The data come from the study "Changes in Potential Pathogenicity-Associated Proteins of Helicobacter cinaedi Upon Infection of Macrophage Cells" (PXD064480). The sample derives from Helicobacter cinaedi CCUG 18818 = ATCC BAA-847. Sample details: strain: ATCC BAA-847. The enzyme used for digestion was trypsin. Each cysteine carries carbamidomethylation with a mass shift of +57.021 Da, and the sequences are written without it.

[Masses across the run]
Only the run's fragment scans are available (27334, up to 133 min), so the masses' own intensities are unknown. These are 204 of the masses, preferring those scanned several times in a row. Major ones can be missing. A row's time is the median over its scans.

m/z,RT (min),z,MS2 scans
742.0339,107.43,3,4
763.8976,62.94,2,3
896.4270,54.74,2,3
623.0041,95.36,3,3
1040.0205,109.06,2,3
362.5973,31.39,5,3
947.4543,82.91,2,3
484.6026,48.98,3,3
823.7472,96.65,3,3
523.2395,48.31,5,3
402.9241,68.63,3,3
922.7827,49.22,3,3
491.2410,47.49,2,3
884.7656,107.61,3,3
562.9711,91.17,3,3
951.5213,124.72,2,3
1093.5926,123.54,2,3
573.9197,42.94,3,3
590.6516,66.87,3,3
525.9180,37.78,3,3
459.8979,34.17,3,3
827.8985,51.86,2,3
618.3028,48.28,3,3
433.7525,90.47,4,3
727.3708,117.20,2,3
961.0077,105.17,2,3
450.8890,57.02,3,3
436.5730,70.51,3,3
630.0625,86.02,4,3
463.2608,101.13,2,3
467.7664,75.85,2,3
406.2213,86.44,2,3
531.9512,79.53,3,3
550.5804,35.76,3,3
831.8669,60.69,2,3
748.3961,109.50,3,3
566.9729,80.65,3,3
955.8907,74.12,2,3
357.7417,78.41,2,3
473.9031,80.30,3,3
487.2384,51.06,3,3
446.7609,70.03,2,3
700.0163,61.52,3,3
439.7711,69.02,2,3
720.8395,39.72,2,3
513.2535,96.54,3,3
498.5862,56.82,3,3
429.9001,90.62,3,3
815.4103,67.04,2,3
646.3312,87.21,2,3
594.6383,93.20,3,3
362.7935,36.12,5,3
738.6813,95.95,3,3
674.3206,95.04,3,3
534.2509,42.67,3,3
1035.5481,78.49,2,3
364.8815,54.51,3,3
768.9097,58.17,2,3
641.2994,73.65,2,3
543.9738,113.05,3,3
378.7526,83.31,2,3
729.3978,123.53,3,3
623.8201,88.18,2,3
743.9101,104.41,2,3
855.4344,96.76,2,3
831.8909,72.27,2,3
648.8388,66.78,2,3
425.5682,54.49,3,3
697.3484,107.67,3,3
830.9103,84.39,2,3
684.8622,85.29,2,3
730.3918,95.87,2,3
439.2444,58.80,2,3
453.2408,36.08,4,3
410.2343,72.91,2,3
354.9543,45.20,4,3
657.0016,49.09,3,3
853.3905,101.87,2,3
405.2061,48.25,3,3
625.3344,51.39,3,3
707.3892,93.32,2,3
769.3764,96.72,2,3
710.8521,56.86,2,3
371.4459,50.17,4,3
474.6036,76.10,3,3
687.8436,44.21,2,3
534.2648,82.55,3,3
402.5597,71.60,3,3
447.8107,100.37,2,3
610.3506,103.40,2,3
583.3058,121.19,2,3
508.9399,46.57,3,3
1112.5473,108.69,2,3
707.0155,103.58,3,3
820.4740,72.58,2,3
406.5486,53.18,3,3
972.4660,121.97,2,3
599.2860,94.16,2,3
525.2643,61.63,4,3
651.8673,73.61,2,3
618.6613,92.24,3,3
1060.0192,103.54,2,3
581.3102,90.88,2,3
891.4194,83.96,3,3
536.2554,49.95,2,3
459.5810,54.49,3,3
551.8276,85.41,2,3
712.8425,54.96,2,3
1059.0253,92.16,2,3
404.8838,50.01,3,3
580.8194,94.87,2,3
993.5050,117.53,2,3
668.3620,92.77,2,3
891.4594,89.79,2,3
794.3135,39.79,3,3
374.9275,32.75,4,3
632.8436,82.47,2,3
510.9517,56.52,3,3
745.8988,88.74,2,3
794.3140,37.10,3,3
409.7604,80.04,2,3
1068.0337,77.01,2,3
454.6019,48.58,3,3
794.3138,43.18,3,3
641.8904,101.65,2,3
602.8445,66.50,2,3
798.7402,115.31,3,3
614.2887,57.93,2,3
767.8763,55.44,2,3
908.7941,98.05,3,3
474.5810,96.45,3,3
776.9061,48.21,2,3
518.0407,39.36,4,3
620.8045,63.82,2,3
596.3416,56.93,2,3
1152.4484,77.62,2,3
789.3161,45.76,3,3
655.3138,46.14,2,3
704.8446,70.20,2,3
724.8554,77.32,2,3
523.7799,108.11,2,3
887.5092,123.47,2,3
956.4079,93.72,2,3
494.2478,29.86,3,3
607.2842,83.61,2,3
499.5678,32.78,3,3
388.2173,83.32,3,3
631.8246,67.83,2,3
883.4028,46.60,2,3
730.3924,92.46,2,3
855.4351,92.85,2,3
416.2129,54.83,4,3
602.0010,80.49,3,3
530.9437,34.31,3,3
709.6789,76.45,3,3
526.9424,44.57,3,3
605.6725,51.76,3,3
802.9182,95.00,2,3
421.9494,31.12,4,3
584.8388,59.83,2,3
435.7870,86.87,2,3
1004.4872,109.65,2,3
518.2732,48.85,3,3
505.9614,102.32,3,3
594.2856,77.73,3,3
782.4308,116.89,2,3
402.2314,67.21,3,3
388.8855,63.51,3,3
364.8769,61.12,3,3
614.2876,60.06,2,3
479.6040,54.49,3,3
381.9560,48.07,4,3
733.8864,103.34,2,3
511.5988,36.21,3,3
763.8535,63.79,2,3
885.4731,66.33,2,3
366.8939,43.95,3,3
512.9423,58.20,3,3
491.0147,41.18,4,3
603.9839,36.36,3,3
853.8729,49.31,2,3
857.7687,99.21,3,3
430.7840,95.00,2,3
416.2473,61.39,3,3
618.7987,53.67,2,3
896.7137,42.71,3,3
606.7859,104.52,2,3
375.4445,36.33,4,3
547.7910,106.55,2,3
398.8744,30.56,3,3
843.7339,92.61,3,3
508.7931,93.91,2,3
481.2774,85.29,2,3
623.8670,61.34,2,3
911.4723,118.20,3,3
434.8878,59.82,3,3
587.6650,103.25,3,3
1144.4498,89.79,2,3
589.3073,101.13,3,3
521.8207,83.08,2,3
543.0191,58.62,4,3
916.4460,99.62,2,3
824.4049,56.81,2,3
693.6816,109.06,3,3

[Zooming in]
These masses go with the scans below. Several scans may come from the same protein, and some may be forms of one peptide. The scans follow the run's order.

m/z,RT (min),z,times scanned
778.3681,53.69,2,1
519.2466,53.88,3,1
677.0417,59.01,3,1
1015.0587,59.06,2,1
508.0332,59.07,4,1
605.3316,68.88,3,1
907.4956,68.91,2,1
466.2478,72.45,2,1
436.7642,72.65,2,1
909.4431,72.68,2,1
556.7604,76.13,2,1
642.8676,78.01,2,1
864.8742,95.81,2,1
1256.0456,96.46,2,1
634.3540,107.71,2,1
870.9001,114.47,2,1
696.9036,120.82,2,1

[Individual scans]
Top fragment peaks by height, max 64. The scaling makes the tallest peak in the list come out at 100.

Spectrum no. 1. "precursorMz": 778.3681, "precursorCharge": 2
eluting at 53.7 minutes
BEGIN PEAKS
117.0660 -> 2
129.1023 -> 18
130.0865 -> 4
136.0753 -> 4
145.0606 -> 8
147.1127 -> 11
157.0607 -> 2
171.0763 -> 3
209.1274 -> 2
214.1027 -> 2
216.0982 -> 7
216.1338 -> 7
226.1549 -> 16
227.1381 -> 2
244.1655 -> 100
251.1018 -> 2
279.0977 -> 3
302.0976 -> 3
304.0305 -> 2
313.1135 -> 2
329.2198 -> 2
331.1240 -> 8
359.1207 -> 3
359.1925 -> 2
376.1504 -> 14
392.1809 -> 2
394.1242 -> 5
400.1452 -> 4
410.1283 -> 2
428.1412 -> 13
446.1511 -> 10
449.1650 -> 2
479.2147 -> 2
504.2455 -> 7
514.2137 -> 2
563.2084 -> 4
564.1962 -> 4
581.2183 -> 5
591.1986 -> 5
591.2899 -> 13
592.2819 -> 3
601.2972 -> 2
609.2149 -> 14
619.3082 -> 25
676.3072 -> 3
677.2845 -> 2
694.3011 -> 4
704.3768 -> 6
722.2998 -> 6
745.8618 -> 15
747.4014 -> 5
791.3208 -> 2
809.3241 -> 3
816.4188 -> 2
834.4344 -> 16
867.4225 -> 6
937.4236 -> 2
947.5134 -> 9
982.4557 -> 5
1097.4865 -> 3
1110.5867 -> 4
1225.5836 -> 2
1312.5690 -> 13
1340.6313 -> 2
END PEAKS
Ions assigned: 117.0660 = a2, 129.1023 = y1-H2O, 130.0865 = y1-NH3, 136.0753 = imm(Y), 145.0606 = b2, 147.1127 = y1, 216.0982 = b3, 216.1338 = int(SK), 226.1549 = y2-H2O, 227.1381 = y2-NH3, 244.1655 = y2, 251.1018 = int(DY-CO), 279.0977 = int(DY), 302.0976 = int(ADD), 313.1135 = b4-H2O, 329.2198 = int(ISK), 331.1240 = b4, 359.1207 = int(GADD), 359.1925 = y3, 376.1504 = int(PYD), 392.1809 = int(DYI), 394.1242 = int(DDY), 428.1412 = b5-H2O, 446.1511 = b5, 479.2147 = int(DYIS), 504.2455 = y4-H2O, 581.2183 = a6, 591.1986 = b6-H2O, 601.2972 = y5-H2O, 609.2149 = b6, 619.3082 = y5, 694.3011 = a7, 722.2998 = b7, 747.4014 = y6, 791.3208 = b8-H2O, 809.3241 = b8, 816.4188 = y7-H2O, 834.4344 = y7, 937.4236 = b9, 947.5134 = y8, 1110.5867 = y9, 1312.5690 = b12, 1340.6313 = y11
Proposed peptide: SGADDYISKPYDPK
Chance of being right: 0.99
Could also be: none

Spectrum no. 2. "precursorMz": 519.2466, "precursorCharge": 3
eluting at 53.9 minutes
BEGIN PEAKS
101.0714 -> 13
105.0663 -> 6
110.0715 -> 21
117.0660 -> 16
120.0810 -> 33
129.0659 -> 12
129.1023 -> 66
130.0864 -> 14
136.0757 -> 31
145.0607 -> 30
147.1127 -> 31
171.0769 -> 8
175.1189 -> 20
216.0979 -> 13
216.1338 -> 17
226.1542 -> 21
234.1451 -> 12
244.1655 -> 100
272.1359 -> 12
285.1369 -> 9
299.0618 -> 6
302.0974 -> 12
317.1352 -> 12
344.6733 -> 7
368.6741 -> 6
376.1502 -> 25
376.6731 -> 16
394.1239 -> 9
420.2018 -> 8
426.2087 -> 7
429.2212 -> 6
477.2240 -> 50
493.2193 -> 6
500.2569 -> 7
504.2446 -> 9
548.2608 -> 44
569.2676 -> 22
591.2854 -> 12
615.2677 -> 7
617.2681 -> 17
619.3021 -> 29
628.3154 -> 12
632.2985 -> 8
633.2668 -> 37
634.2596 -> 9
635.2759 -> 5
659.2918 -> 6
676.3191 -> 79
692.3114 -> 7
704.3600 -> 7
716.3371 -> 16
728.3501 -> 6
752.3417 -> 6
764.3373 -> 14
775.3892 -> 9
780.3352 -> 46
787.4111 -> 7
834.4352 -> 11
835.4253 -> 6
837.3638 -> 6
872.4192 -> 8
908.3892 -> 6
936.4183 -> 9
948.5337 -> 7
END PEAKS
The same neutral mass as scan 1, in a different charge state and at about the same time. The peaks in common include scan 1's b2, b3, y1, y2, y5 and y7.
Ions assigned: 117.0660 = a2, 129.1023 = y1-H2O, 130.0864 = y1-NH3, 136.0757 = imm(Y), 145.0607 = b2, 147.1127 = y1, 216.0979 = b3, 226.1542 = y2-H2O, 244.1655 = y2, 302.0974 = int(ADD), 376.1502 = int(PYD), 394.1239 = int(DDY), 504.2446 = y4-H2O, 619.3021 = y5, 834.4352 = y7
Proposed peptide: SGADDYISKPYDPK
Chance of being right: 0.90
Could also be: none
Further peaks fit a co-eluting peptide: VM[+15.9949]RDDFVGAAGMNR [z=3] - 175.1189 = y1, 420.2018 = y3, 477.2240 = y4, 548.2608 = y5, 633.2668 = b5, 676.3191 = y7, 775.3892 = y8, 780.3352 = b6, 936.4183 = b8

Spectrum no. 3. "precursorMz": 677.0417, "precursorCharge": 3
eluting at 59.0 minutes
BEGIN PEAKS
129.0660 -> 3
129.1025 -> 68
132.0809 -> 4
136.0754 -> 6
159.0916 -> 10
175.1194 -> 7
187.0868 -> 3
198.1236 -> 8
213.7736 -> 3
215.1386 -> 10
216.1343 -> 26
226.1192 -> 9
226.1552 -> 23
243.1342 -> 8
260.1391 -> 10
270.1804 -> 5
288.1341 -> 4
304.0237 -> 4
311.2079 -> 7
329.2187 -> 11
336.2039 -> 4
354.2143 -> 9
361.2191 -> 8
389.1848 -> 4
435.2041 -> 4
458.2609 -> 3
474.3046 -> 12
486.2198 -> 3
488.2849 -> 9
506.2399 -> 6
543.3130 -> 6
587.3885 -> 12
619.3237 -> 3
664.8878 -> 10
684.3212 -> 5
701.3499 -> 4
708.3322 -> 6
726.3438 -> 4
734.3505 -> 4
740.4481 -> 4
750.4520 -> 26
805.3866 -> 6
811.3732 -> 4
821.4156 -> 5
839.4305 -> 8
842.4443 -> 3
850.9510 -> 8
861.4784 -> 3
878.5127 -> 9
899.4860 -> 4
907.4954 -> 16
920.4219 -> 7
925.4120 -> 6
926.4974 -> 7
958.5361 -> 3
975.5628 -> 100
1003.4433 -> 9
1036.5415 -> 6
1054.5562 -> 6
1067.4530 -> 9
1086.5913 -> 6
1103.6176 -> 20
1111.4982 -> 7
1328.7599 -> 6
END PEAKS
Ions assigned: 136.0754 = imm(Y), 175.1194 = y1, 198.1236 = b2-H2O, 215.1386 = int(IE-CO), 216.1343 = b2, 226.1192 = int(QP), 226.1552 = int(PK), 243.1342 = int(IE), 311.2079 = b3-H2O, 329.2187 = b3, 354.2143 = int(PKQ), 361.2191 = y3, 389.1848 = int(PQY), 458.2609 = b4, 474.3046 = y4, 486.2198 = int(IEEN), 488.2849 = y8++, 543.3130 = y9-H2O++, 587.3885 = y5, 664.8878 = y11++, 684.3212 = b6-NH3, 701.3499 = b6, 750.4520 = y6, 842.4443 = y14-NH3++, 850.9510 = y14++, 861.4784 = y7-NH3, 878.5127 = y7, 907.4954 = y15++, 926.4974 = b8, 958.5361 = y8-NH3, 975.5628 = y8, 1036.5415 = b9-H2O, 1054.5562 = b9, 1086.5913 = y9-NH3, 1103.6176 = y9, 1328.7599 = y11
Proposed peptide: SKIEENPKQPQYIISVR
Chance of being right: 0.99
Could also be: none

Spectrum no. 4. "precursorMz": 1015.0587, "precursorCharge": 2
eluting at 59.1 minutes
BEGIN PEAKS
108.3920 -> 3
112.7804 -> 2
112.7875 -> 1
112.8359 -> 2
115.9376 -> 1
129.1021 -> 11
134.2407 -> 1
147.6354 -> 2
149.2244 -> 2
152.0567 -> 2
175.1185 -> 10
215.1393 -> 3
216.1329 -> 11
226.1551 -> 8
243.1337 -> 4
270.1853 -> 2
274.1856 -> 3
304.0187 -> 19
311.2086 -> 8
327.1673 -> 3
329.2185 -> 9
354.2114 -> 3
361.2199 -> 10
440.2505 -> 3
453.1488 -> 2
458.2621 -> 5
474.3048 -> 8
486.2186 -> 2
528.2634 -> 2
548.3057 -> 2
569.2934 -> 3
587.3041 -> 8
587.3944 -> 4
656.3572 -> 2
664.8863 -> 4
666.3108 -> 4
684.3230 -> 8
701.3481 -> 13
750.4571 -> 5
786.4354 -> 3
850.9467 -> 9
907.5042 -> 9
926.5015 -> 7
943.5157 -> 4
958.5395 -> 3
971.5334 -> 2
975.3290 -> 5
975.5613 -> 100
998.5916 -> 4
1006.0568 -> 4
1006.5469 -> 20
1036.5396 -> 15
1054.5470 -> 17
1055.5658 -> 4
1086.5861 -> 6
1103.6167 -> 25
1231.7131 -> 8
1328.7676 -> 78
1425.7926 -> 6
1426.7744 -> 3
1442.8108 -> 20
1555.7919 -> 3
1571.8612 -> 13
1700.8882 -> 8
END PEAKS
The same neutral mass as scan 3, at another charge and at about the same time. Shared peaks include scan 3's y5, y6, y8, y9, y11, y11++, y14++ and y15++.
Ions assigned: 175.1185 = y1, 215.1393 = int(IE-CO), 216.1329 = b2, 226.1551 = int(PK), 243.1337 = int(IE), 274.1856 = y2, 311.2086 = b3-H2O, 329.2185 = b3, 354.2114 = int(PKQ), 361.2199 = y3, 440.2505 = b4-H2O, 458.2621 = b4, 474.3048 = y4, 486.2186 = int(IEEN), 569.2934 = b5-H2O, 587.3041 = b5, 587.3944 = y5, 664.8863 = y11++, 684.3230 = b6-NH3, 701.3481 = b6, 750.4571 = y6, 786.4354 = y13++, 850.9467 = y14++, 907.5042 = y15++, 926.5015 = b8, 958.5395 = y8-NH3, 971.5334 = y16++, 975.5613 = y8, 1006.0568 = p-H2O++, 1006.5469 = p-NH3++, 1036.5396 = b9-H2O, 1054.5470 = b9, 1086.5861 = y9-NH3, 1103.6167 = y9, 1231.7131 = y10, 1328.7676 = y11, 1425.7926 = y12-NH3, 1442.8108 = y12, 1555.7919 = b13, 1571.8612 = y13, 1700.8882 = y14
Proposed peptide: SKIEENPKQPQYIISVR
Chance of being right: 0.99
Could also be: none

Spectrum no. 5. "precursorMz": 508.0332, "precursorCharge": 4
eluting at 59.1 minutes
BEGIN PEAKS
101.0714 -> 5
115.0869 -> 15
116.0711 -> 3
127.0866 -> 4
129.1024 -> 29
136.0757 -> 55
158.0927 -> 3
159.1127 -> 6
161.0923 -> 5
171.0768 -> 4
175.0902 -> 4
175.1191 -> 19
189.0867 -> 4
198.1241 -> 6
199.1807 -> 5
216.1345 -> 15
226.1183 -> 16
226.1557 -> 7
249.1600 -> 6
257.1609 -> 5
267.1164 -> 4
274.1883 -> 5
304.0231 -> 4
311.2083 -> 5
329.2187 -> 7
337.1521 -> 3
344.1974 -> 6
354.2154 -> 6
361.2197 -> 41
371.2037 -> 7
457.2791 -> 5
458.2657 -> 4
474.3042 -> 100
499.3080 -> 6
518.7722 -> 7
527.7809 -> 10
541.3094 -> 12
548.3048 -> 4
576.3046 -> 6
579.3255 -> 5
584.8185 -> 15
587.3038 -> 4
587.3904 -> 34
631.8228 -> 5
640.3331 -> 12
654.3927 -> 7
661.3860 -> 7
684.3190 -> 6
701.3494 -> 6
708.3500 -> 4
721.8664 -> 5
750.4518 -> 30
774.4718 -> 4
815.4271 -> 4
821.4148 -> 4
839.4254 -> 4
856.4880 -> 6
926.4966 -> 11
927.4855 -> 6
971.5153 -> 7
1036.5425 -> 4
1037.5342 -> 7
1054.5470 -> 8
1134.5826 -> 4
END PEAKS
Same neutral mass as scan 3, in a different charge state and at about the same time. Shared peaks include that scan's b6, b8, b9, y1, y3, y4, y5 and y6.
Ions assigned: 101.0714 = imm(Q), 136.0757 = imm(Y), 158.0927 = y1-NH3, 175.1191 = y1, 198.1241 = b2-H2O, 216.1345 = b2, 226.1183 = int(QP), 226.1557 = int(PK), 257.1609 = y2-NH3, 274.1883 = y2, 311.2083 = b3-H2O, 329.2187 = b3, 344.1974 = y3-NH3, 354.2154 = int(PKQ), 361.2197 = y3, 457.2791 = y4-NH3, 458.2657 = b4, 474.3042 = y4, 518.7722 = b9-H2O++, 527.7809 = b9++, 576.3046 = b10++, 579.3255 = int(PKQPQ), 587.3038 = b5, 587.3904 = y5, 631.8228 = b11-NH3++, 640.3331 = b11++, 684.3190 = b6-NH3, 701.3494 = b6, 721.8664 = b12++, 750.4518 = y6, 926.4966 = b8, 1036.5425 = b9-H2O, 1037.5342 = b9-NH3, 1054.5470 = b9, 1134.5826 = b10-NH3
Proposed peptide: SKIEENPKQPQYIISVR
Chance of being right: 0.98
Could also be: none
Further peaks fit a co-eluting peptide: TSAMYDTTLGIHSK [z=3] - 189.0867 = b2, 371.2037 = y3, 541.3094 = y5, 654.3927 = y6, 856.4880 = y8, 971.5153 = y9

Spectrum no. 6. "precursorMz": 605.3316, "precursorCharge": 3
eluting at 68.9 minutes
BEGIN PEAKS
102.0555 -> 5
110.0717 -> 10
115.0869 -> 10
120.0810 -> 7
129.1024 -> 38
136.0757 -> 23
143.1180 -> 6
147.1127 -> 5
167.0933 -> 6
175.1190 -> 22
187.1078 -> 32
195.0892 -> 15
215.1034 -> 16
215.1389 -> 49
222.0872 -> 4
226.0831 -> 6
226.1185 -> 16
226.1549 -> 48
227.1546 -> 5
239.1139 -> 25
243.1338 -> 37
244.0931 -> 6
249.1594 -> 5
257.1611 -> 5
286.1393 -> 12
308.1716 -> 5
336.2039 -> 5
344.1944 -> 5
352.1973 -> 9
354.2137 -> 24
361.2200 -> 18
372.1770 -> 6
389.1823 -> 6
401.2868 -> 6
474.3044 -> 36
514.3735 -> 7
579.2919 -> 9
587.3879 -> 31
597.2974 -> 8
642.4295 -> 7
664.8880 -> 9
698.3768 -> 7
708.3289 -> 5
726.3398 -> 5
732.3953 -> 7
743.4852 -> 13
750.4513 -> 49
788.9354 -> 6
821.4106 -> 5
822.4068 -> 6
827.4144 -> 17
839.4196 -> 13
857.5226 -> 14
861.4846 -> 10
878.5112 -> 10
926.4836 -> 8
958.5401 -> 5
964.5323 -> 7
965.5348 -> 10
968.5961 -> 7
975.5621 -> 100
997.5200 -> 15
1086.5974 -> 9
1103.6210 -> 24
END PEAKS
Relative to scan 4, the neutral mass is about 215.13 Da lighter. The peaks in common include scan 4's y1, y3, y4, y5, y6, y8, y9 and y11++. Moved by the same mass: that scan's b4 to 243.1338 (b2 here), b5 to 372.1770 (b3 here), b9 to 839.4196 (b7 here).
Ions assigned: 102.0555 = imm(E), 136.0757 = imm(Y), 175.1190 = y1, 187.1078 = int(SV), 215.1389 = a2, 226.0831 = int(EN-H2O), 226.1185 = int(QP), 226.1549 = int(PK), 243.1338 = b2, 244.0931 = int(EN), 257.1611 = y2-NH3, 344.1944 = y3-NH3, 354.2137 = int(PKQ), 361.2200 = y3, 372.1770 = b3, 389.1823 = int(PQY), 474.3044 = y4, 587.3879 = y5, 664.8880 = y11++, 750.4513 = y6, 821.4106 = b7-H2O, 822.4068 = b7-NH3, 839.4196 = b7, 861.4846 = y7-NH3, 878.5112 = y7, 958.5401 = y8-NH3, 975.5621 = y8, 1086.5974 = y9-NH3, 1103.6210 = y9
Proposed peptide: IEENPKQPQYIISVR
Chance of being right: 0.99
Could also be: none
Further peaks fit a co-eluting peptide: DVAVESYTLSK [z=2] - 147.1127 = y1, 215.1034 = b2, 286.1393 = b3, 698.3768 = y6, 827.4144 = y7, 926.4836 = y8, 997.5200 = y9

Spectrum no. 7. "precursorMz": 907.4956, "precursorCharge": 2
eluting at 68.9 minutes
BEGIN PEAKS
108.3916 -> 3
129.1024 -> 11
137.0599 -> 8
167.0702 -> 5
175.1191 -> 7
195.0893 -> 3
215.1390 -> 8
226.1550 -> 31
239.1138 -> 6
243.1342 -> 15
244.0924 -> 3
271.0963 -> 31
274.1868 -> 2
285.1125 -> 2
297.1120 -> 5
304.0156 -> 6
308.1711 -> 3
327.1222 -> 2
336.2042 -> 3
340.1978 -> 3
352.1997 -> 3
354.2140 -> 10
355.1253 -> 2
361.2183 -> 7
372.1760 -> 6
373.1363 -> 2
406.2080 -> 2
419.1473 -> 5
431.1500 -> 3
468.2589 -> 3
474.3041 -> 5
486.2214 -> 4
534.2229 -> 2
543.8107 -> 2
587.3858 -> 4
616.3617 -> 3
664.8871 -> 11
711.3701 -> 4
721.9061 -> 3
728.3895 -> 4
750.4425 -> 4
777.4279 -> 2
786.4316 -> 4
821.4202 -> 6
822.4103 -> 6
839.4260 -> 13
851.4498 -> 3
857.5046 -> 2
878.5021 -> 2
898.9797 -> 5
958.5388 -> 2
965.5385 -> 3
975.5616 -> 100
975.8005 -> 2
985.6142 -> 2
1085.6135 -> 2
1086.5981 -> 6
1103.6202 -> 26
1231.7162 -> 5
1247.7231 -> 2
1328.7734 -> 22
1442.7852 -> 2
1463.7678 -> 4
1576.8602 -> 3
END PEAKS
The same neutral mass as scan 6, in a different charge state and at about the same time. Shared peaks include scan 6's y3, y4, y5, y6, y7, y8, y9 and y11++.
Ions assigned: 175.1191 = y1, 215.1390 = a2, 226.1550 = int(PK), 243.1342 = b2, 244.0924 = int(EN), 274.1868 = y2, 340.1978 = int(NPK), 354.2140 = int(PKQ), 355.1253 = int(EEN-H2O), 361.2183 = y3, 372.1760 = b3, 373.1363 = int(EEN), 468.2589 = int(NPKQ), 474.3041 = y4, 486.2214 = b4, 587.3858 = y5, 616.3617 = y10++, 664.8871 = y11++, 711.3701 = b6, 721.9061 = y12++, 750.4425 = y6, 777.4279 = y13-H2O++, 786.4316 = y13++, 821.4202 = b7-H2O, 839.4260 = b7, 878.5021 = y7, 898.9797 = p-NH3++, 958.5388 = y8-NH3, 975.5616 = y8, 1085.6135 = y9-H2O, 1086.5981 = y9-NH3, 1103.6202 = y9, 1231.7162 = y10, 1328.7734 = y11
Proposed peptide: IEENPKQPQYIISVR
Chance of being right: 0.99
Could also be: none

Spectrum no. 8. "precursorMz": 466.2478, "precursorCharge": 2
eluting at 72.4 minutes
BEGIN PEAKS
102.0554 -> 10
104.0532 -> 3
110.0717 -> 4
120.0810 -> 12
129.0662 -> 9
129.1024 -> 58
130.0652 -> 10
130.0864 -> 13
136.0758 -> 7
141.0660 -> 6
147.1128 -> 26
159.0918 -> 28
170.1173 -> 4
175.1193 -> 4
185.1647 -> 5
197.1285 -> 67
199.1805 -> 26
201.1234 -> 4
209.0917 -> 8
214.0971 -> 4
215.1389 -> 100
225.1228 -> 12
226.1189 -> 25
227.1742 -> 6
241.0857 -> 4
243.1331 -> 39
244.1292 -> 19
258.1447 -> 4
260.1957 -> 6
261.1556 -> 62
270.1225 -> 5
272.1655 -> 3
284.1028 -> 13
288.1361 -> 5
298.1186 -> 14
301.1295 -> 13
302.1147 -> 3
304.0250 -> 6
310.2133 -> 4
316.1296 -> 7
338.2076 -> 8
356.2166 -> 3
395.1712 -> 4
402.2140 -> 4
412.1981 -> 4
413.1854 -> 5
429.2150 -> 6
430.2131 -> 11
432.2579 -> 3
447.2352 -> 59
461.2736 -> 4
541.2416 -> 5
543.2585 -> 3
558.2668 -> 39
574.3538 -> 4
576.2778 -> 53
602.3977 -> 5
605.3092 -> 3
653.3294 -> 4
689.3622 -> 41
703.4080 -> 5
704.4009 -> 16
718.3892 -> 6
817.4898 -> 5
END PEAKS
Ions assigned: 102.0554 = a1, 129.1024 = y1-H2O, 130.0864 = y1-NH3, 147.1128 = y1, 159.0918 = imm(W), 199.1805 = int(LL-CO), 215.1389 = a2, 225.1228 = b2-H2O, 227.1742 = int(LL), 243.1331 = b2, 244.1292 = y2-NH3, 261.1556 = y2, 288.1361 = int(EW-CO), 298.1186 = int(EW-H2O), 301.1295 = int(WN), 316.1296 = int(EW), 338.2076 = b3-H2O, 356.2166 = b3, 429.2150 = int(LEW), 430.2131 = y3-NH3, 447.2352 = y3, 543.2585 = int(LEWN), 558.2668 = y4-H2O, 576.2778 = y4, 653.3294 = b5-H2O, 689.3622 = y5
Proposed peptide: ELLEWNK
Chance of being right: 0.99
Could also be: none

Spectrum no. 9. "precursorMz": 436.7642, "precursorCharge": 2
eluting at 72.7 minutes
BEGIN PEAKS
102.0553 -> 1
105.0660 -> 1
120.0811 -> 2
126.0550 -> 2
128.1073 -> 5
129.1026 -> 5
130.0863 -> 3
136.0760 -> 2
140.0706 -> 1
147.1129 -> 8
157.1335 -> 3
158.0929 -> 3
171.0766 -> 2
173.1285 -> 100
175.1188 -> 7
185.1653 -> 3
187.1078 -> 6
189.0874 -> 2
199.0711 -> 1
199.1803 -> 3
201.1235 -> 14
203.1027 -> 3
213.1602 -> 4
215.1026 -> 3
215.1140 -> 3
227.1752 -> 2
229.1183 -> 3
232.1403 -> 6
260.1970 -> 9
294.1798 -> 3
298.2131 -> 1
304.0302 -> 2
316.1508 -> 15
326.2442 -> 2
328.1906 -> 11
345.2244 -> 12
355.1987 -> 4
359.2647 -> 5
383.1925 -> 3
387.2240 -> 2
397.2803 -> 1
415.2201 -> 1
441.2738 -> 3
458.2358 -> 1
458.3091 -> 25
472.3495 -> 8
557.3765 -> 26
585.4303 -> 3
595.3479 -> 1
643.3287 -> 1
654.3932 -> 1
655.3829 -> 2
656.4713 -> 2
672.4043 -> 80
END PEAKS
Ions assigned: 158.0929 = y1-NH3, 173.1285 = a2, 175.1188 = y1, 185.1653 = int(VI-CO), 187.1078 = int(DV-CO), 199.1803 = int(II-CO), 201.1235 = b2, 213.1602 = int(VI), 215.1026 = int(DV), 215.1140 = y2-NH3, 227.1752 = int(II), 229.1183 = int(ID), 232.1403 = y2, 316.1508 = b3, 326.2442 = int(VII), 328.1906 = y6-NH3++, 345.2244 = y3, 387.2240 = a4, 415.2201 = b4, 441.2738 = int(IDVI), 458.3091 = y4, 557.3765 = y5, 654.3932 = y6-H2O, 655.3829 = y6-NH3, 672.4043 = y6
Proposed peptide: SIDVIIGR
Chance of being right: 0.99
Could also be: none
Further peaks fit a co-eluting peptide: ESAILVLK [z=2] - 147.1129 = y1, 260.1970 = y2, 359.2647 = y3, 472.3495 = y4, 585.4303 = y5, 656.4713 = y6

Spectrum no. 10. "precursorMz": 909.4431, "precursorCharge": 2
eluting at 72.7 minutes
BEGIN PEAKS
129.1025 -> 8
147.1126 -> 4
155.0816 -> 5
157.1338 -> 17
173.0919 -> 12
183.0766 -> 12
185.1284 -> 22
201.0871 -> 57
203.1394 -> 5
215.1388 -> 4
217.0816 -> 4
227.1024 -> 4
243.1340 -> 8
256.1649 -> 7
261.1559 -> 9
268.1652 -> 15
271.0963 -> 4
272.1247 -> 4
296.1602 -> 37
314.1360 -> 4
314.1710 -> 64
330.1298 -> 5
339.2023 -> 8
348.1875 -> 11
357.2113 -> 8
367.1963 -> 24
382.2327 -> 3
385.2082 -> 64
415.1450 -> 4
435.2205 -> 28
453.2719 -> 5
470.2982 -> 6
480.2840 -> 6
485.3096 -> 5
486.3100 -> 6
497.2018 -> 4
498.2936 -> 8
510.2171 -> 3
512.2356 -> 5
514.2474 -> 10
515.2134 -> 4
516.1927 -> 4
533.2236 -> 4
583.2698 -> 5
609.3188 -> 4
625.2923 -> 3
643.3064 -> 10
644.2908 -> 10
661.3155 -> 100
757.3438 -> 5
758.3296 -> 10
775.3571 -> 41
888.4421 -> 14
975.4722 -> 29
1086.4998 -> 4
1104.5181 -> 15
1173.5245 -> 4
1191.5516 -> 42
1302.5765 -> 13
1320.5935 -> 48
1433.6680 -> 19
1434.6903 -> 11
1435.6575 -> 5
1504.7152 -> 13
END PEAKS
Ions assigned: 129.1025 = y1-H2O, 147.1126 = y1, 157.1338 = int(AI-CO), 173.0919 = a2, 183.0766 = b2-H2O, 185.1284 = int(AI), 201.0871 = b2, 215.1388 = int(IE-CO), 217.0816 = int(ES), 227.1024 = int(PE), 243.1340 = int(IE), 256.1649 = int(AIA), 261.1559 = y2, 296.1602 = b3-H2O, 314.1360 = int(PES), 314.1710 = b3, 348.1875 = y3, 357.2113 = a4, 367.1963 = b4-H2O, 385.2082 = b4, 435.2205 = y4, 470.2982 = a5, 480.2840 = b5-H2O, 498.2936 = b5, 515.2134 = int(PESSN), 609.3188 = b6-H2O, 643.3064 = y6-H2O, 644.2908 = y6-NH3, 661.3155 = y6, 757.3438 = y7-H2O, 758.3296 = y7-NH3, 775.3571 = y7, 888.4421 = y8, 975.4722 = y9, 1086.4998 = y10-H2O, 1104.5181 = y10, 1191.5516 = y11, 1302.5765 = y12-H2O, 1320.5935 = y12, 1433.6680 = y13, 1504.7152 = y14
Proposed peptide: EAIAIESESINPESSNK
Chance of being right: 0.99
Could also be: none

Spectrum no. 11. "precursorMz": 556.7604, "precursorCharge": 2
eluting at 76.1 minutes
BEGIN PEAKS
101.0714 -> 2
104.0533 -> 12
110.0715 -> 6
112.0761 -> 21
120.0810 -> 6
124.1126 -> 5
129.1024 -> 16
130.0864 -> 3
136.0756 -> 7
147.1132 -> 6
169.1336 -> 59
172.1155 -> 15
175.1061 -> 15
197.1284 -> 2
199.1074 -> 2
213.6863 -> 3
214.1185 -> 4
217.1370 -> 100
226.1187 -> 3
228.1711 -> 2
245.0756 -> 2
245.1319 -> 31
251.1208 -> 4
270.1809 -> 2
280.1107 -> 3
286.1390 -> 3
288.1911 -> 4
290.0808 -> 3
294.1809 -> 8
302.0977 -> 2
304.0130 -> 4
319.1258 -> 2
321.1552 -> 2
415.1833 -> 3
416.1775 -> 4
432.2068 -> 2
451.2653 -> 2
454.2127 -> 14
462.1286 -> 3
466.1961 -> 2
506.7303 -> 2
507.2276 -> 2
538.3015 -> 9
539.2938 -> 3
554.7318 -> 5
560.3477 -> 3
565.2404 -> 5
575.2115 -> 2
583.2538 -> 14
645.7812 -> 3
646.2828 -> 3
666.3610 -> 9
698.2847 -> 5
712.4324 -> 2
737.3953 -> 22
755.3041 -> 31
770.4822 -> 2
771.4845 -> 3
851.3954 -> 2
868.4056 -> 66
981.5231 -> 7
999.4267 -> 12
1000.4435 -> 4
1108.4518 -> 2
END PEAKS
Ions assigned: 104.0533 = imm(M), 120.0810 = imm(F), 129.1024 = y1-H2O, 130.0864 = y1-NH3, 147.1132 = y1, 217.1370 = a2, 245.0756 = int(DE), 245.1319 = b2, 286.1390 = int(LGD), 290.0808 = int(EC), 294.1809 = y2, 302.0977 = int(GDE), 415.1833 = int(LGDE), 454.2127 = y3, 462.1286 = int(GDEC), 565.2404 = y4-H2O, 583.2538 = y4, 698.2847 = y5, 755.3041 = y6, 999.4267 = y8
Proposed peptide: IMLGDECFK
Chance of being right: 0.99
Could also be: none

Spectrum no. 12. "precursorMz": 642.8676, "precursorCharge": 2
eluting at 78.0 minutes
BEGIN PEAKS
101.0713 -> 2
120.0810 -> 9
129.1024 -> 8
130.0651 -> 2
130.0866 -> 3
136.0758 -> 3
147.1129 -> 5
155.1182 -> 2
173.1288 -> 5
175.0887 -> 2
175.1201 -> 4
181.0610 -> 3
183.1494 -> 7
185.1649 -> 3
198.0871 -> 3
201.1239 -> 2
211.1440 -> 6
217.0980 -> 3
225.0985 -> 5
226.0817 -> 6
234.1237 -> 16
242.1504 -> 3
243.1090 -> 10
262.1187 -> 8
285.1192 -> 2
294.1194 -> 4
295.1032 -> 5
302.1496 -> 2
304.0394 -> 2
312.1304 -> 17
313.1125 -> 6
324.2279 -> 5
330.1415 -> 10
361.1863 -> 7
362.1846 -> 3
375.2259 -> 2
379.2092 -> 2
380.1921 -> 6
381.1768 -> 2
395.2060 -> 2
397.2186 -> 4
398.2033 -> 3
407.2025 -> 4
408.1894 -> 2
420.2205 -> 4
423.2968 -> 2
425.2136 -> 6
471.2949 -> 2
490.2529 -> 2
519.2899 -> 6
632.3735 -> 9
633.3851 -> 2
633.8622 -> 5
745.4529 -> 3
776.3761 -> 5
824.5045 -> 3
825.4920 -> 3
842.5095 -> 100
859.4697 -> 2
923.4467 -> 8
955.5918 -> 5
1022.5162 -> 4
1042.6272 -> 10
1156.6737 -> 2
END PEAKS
Ions assigned: 101.0713 = a1, 173.1288 = int(SI-CO), 175.1201 = y1, 183.1494 = int(IP-CO), 201.1239 = int(SI), 211.1440 = int(IP), 225.0985 = b2-H2O, 226.0817 = b2-NH3, 243.1090 = b2, 302.1496 = a3, 312.1304 = b3-H2O, 313.1125 = b3-NH3, 324.2279 = int(IPI), 330.1415 = b3, 420.2205 = y4, 423.2968 = int(PIIV), 425.2136 = b4-H2O, 519.2899 = y5, 632.3735 = y6, 633.8622 = p-H2O++, 745.4529 = y7, 824.5045 = y8-H2O, 825.4920 = y8-NH3, 842.5095 = y8, 955.5918 = y9, 1042.6272 = y10, 1156.6737 = y11
Proposed peptide: QNSIPIIVSSAR
Chance of being right: 0.99
Could also be: none
Further peaks fit a co-eluting peptide: NFVFGTQDVEK [z=2] - 147.1129 = y1, 262.1187 = b2, 361.1863 = b3, 375.2259 = y3, 490.2529 = y4, 776.3761 = y7, 923.4467 = y8, 1022.5162 = y9

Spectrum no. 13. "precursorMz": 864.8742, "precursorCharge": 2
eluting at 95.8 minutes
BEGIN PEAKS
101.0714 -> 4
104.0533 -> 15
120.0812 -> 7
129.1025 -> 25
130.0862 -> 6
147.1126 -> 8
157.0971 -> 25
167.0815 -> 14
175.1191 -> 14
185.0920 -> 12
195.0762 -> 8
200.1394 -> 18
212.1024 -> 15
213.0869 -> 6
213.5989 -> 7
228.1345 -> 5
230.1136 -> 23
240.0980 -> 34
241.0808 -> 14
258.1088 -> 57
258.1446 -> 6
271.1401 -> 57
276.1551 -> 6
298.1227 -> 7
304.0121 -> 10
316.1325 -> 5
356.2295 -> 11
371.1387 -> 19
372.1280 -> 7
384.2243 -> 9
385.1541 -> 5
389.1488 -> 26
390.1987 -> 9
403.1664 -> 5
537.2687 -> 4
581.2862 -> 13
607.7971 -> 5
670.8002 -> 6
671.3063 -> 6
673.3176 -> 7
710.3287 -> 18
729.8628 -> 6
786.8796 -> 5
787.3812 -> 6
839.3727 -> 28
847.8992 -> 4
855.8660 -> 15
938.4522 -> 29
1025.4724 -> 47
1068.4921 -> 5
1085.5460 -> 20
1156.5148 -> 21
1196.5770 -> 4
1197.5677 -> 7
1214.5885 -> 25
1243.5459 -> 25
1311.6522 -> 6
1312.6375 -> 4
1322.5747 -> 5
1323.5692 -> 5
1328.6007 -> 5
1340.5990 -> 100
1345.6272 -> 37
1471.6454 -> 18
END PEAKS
Ions assigned: 101.0714 = a1, 104.0533 = imm(M), 120.0812 = imm(F), 157.0971 = int(PS-CO), 167.0815 = int(PS-H2O), 175.1191 = y1, 185.0920 = int(PS), 230.1136 = a2, 240.0980 = b2-H2O, 241.0808 = b2-NH3, 258.1088 = b2, 298.1227 = int(MPS-H2O), 316.1325 = int(MPS), 371.1387 = b3-H2O, 389.1488 = b3, 403.1664 = int(PSMS), 581.2862 = y4, 670.8002 = y11++, 671.3063 = y11++ M+1, 710.3287 = y5, 839.3727 = y6, 855.8660 = p-H2O++, 1025.4724 = y8, 1156.5148 = y9, 1243.5459 = y10, 1323.5692 = y11-NH3, 1340.5990 = y11, 1471.6454 = y12
Proposed peptide: QEMPSMSVEECFVR
Chance of being right: 0.99
Could also be: none

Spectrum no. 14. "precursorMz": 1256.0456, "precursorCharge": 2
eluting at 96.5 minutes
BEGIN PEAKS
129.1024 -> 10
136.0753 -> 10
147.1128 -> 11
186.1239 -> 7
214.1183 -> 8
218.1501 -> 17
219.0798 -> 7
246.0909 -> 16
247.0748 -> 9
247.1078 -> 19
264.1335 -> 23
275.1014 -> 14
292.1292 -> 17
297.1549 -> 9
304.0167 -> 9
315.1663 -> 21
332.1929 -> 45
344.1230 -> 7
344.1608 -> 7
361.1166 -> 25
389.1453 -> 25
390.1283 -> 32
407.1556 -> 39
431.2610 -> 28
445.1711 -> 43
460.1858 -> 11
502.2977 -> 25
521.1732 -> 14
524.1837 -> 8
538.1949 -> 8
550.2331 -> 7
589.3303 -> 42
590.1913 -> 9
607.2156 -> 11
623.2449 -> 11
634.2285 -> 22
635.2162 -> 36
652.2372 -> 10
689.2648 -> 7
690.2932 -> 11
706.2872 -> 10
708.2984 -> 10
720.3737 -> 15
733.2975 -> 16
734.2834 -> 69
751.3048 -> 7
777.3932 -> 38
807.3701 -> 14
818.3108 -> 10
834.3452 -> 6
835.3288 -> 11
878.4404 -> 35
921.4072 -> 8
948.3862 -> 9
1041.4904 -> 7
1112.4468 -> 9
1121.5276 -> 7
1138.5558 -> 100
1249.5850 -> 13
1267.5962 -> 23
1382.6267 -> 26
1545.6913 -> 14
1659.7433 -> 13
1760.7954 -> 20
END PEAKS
Ions assigned: 129.1024 = y1-H2O, 136.0753 = imm(Y), 147.1128 = y1, 186.1239 = int(NV-CO), 214.1183 = int(NV), 218.1501 = y2, 219.0798 = int(MS), 246.0909 = int(MN), 247.0748 = int(DM), 264.1335 = a2, 275.1014 = b2-NH3, 292.1292 = b2, 315.1663 = y3-NH3, 332.1929 = y3, 361.1166 = int(DMN), 389.1453 = b3-H2O, 390.1283 = b3-NH3, 407.1556 = b3, 431.2610 = y4, 460.1858 = int(DMNV), 502.2977 = y5, 521.1732 = b4-NH3, 524.1837 = int(YDMN), 538.1949 = b4, 550.2331 = int(PYTGM), 589.3303 = y6, 634.2285 = b5-H2O, 635.2162 = b5-NH3, 652.2372 = b5, 720.3737 = y7, 733.2975 = b6-H2O, 734.2834 = b6-NH3, 751.3048 = b6, 777.3932 = y8, 834.3452 = b7-H2O, 835.3288 = b7-NH3, 878.4404 = y9, 948.3862 = b8-H2O, 1121.5276 = y11-NH3, 1138.5558 = y11, 1249.5850 = y12-H2O, 1267.5962 = y12, 1382.6267 = y13, 1545.6913 = y14, 1659.7433 = y15
Proposed peptide: QYDMNVTNYDEPYTGMSAVNAK
Chance of being right: 0.99
Could also be: none

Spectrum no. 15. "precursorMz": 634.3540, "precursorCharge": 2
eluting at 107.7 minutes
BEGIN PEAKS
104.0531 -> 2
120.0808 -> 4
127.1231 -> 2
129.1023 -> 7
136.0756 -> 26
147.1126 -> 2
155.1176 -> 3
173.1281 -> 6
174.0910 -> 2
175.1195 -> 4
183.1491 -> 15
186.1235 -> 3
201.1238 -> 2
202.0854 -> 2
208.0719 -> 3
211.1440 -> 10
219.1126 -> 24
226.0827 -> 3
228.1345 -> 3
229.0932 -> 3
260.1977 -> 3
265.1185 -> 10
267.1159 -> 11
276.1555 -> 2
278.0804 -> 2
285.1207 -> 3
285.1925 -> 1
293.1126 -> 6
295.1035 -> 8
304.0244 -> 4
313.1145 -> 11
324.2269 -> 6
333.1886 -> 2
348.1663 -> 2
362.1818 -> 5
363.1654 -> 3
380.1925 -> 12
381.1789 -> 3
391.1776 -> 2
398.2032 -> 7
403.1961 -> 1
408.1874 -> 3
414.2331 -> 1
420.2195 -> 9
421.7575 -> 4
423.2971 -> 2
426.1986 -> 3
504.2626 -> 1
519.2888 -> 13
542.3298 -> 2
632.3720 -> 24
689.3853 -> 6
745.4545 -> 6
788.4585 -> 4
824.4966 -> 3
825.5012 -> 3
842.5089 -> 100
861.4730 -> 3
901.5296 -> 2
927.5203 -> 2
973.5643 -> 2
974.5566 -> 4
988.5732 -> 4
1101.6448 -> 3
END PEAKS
Relative to scan 12, this peptide measures about 17.03 Da lighter. Recurring here: scan 12's y1, y4, y5, y6, y7 and y8. Moved by the same mass: that scan's b2 to 226.0827, b3 to 313.1145.
Ions assigned: 173.1281 = int(SI-CO), 175.1195 = y1, 183.1491 = int(IP-CO), 201.1238 = int(SI), 208.0719 = b2-H2O, 211.1440 = int(IP), 226.0827 = b2, 285.1207 = a3, 295.1035 = b3-H2O, 313.1145 = b3, 324.2269 = int(IPI), 333.1886 = y3, 398.2032 = a4, 403.1961 = y4-NH3, 408.1874 = b4-H2O, 420.2195 = y4, 421.7575 = y8++, 423.2971 = int(PIIV), 426.1986 = b4, 519.2888 = y5, 632.3720 = y6, 745.4545 = y7, 824.4966 = y8-H2O, 842.5089 = y8
Proposed peptide: [-17.0265]-QNSIPIIVSSAR
Chance of being right: 0.99
Could also be: none

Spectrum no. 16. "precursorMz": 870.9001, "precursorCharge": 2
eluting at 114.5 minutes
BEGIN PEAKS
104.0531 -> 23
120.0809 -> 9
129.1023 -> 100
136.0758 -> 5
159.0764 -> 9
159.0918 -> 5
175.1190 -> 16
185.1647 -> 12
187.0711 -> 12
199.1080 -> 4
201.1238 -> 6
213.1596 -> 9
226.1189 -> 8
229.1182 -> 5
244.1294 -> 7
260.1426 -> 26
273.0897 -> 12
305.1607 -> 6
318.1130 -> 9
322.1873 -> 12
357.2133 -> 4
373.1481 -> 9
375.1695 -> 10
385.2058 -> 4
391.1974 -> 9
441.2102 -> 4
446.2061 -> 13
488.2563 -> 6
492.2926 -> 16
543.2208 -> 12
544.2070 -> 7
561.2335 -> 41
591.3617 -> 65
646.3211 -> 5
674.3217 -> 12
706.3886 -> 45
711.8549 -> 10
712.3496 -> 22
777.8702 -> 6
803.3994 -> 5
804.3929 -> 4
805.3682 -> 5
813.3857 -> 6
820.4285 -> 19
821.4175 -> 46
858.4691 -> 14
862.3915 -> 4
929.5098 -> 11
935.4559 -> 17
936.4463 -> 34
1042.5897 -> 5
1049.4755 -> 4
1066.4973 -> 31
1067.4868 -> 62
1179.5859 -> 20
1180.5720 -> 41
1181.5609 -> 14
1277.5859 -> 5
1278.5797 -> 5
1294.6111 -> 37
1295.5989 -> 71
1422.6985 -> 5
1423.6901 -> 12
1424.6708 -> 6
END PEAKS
Ions assigned: none
Proposed peptide: unassigned

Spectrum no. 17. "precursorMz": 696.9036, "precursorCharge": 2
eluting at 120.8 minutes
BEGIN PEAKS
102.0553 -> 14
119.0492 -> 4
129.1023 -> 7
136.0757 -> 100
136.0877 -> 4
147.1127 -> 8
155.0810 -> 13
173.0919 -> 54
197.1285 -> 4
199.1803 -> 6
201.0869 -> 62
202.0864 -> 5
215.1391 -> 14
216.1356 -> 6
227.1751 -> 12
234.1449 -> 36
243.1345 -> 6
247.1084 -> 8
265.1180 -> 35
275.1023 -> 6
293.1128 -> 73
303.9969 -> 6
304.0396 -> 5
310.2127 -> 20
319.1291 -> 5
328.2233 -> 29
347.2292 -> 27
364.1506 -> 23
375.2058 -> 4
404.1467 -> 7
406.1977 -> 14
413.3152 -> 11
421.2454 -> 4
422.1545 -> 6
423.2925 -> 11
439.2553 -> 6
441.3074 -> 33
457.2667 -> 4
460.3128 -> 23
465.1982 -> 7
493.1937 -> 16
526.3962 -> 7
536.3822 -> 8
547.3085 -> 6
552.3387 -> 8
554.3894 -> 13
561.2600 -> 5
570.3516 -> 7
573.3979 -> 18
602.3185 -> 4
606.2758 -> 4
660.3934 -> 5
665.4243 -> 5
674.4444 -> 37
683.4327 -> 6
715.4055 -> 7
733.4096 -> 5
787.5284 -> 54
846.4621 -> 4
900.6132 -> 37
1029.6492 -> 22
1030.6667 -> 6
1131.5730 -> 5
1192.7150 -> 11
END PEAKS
Ions assigned: 102.0553 = imm(E), 129.1023 = y1-H2O, 136.0757 = imm(Y), 147.1127 = y1, 173.0919 = a2, 197.1285 = int(LT-H2O), 199.1803 = int(IL-CO), 201.0869 = b2, 215.1391 = int(LT), 216.1356 = y2-H2O, 227.1751 = int(IL), 234.1449 = y2, 243.1345 = int(EI), 265.1180 = int(EY-CO), 275.1023 = int(EY-H2O), 293.1128 = int(EY), 310.2127 = int(ILT-H2O), 328.2233 = int(ILT), 347.2292 = y3, 364.1506 = b3, 404.1467 = int(EYE-H2O), 406.1977 = int(YEI), 422.1545 = int(EYE), 441.3074 = int(ILTL), 457.2667 = int(EILT), 460.3128 = y4, 465.1982 = a4, 493.1937 = b4, 573.3979 = y5, 606.2758 = b5, 674.4444 = y6, 787.5284 = y7, 900.6132 = y8, 1029.6492 = y9, 1192.7150 = y10
Proposed peptide: AEYEILTLLISK
Chance of being right: 0.99
Could also be: none

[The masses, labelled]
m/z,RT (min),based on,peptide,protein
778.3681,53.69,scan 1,SGADDYISKPYDPK,Response regulator receiver domain protein (A0ABN0BE47)
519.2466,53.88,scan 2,SGADDYISKPYDPK,Response regulator receiver domain protein (A0ABN0BE47)
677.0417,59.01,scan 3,SKIEENPKQPQYIISVR,Response regulator receiver domain protein (A0ABN0BE47)
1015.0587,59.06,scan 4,SKIEENPKQPQYIISVR,Response regulator receiver domain protein (A0ABN0BE47)
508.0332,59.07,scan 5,SKIEENPKQPQYIISVR,Response regulator receiver domain protein (A0ABN0BE47)
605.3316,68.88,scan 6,IEENPKQPQYIISVR,Response regulator receiver domain protein (A0ABN0BE47)
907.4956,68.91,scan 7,IEENPKQPQYIISVR,Response regulator receiver domain protein (A0ABN0BE47)
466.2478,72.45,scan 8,ELLEWNK,gidB
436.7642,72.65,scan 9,SIDVIIGR,Response regulator receiver domain protein (A0ABN0BE47)
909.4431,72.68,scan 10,EAIAIESESINPESSNK,Response regulator receiver domain protein (A0ABN0BE47)
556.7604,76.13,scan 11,IMLGDECFK,gidB
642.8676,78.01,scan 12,QNSIPIIVSSAR,Response regulator receiver domain protein (A0ABN0BE47)
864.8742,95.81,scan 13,QEMPSMSVEECFVR,gidB
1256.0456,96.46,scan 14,QYDMNVTNYDEPYTGMSAVNAK,Response regulator receiver domain protein (A0ABN0BE47)
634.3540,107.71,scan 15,[-17.0265]-QNSIPIIVSSAR,Response regulator receiver domain protein (A0ABN0BE47)
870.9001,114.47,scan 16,unknown,-
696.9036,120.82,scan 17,AEYEILTLLISK,Response regulator receiver domain protein (A0ABN0BE47)

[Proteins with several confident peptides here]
- Scans 1, 2, 3, 4, 5, 6, 7, 9, 10, 12, 14, 15 and 17: 8 peptides of Response regulator receiver domain protein (HCCG_01577, A0ABN0BE47). These scans cover residues 18-39, 65-76, 88-101, 151-162, 170-194 and 197-213 of its 221 residues.
- Scans 8, 11 and 13: 3 peptides of Ribosomal RNA small subunit methyltransferase G (gidB, A0AAI8MMY5). These scans cover residues 13-21, 29-35 and 172-185 of its 198 residues.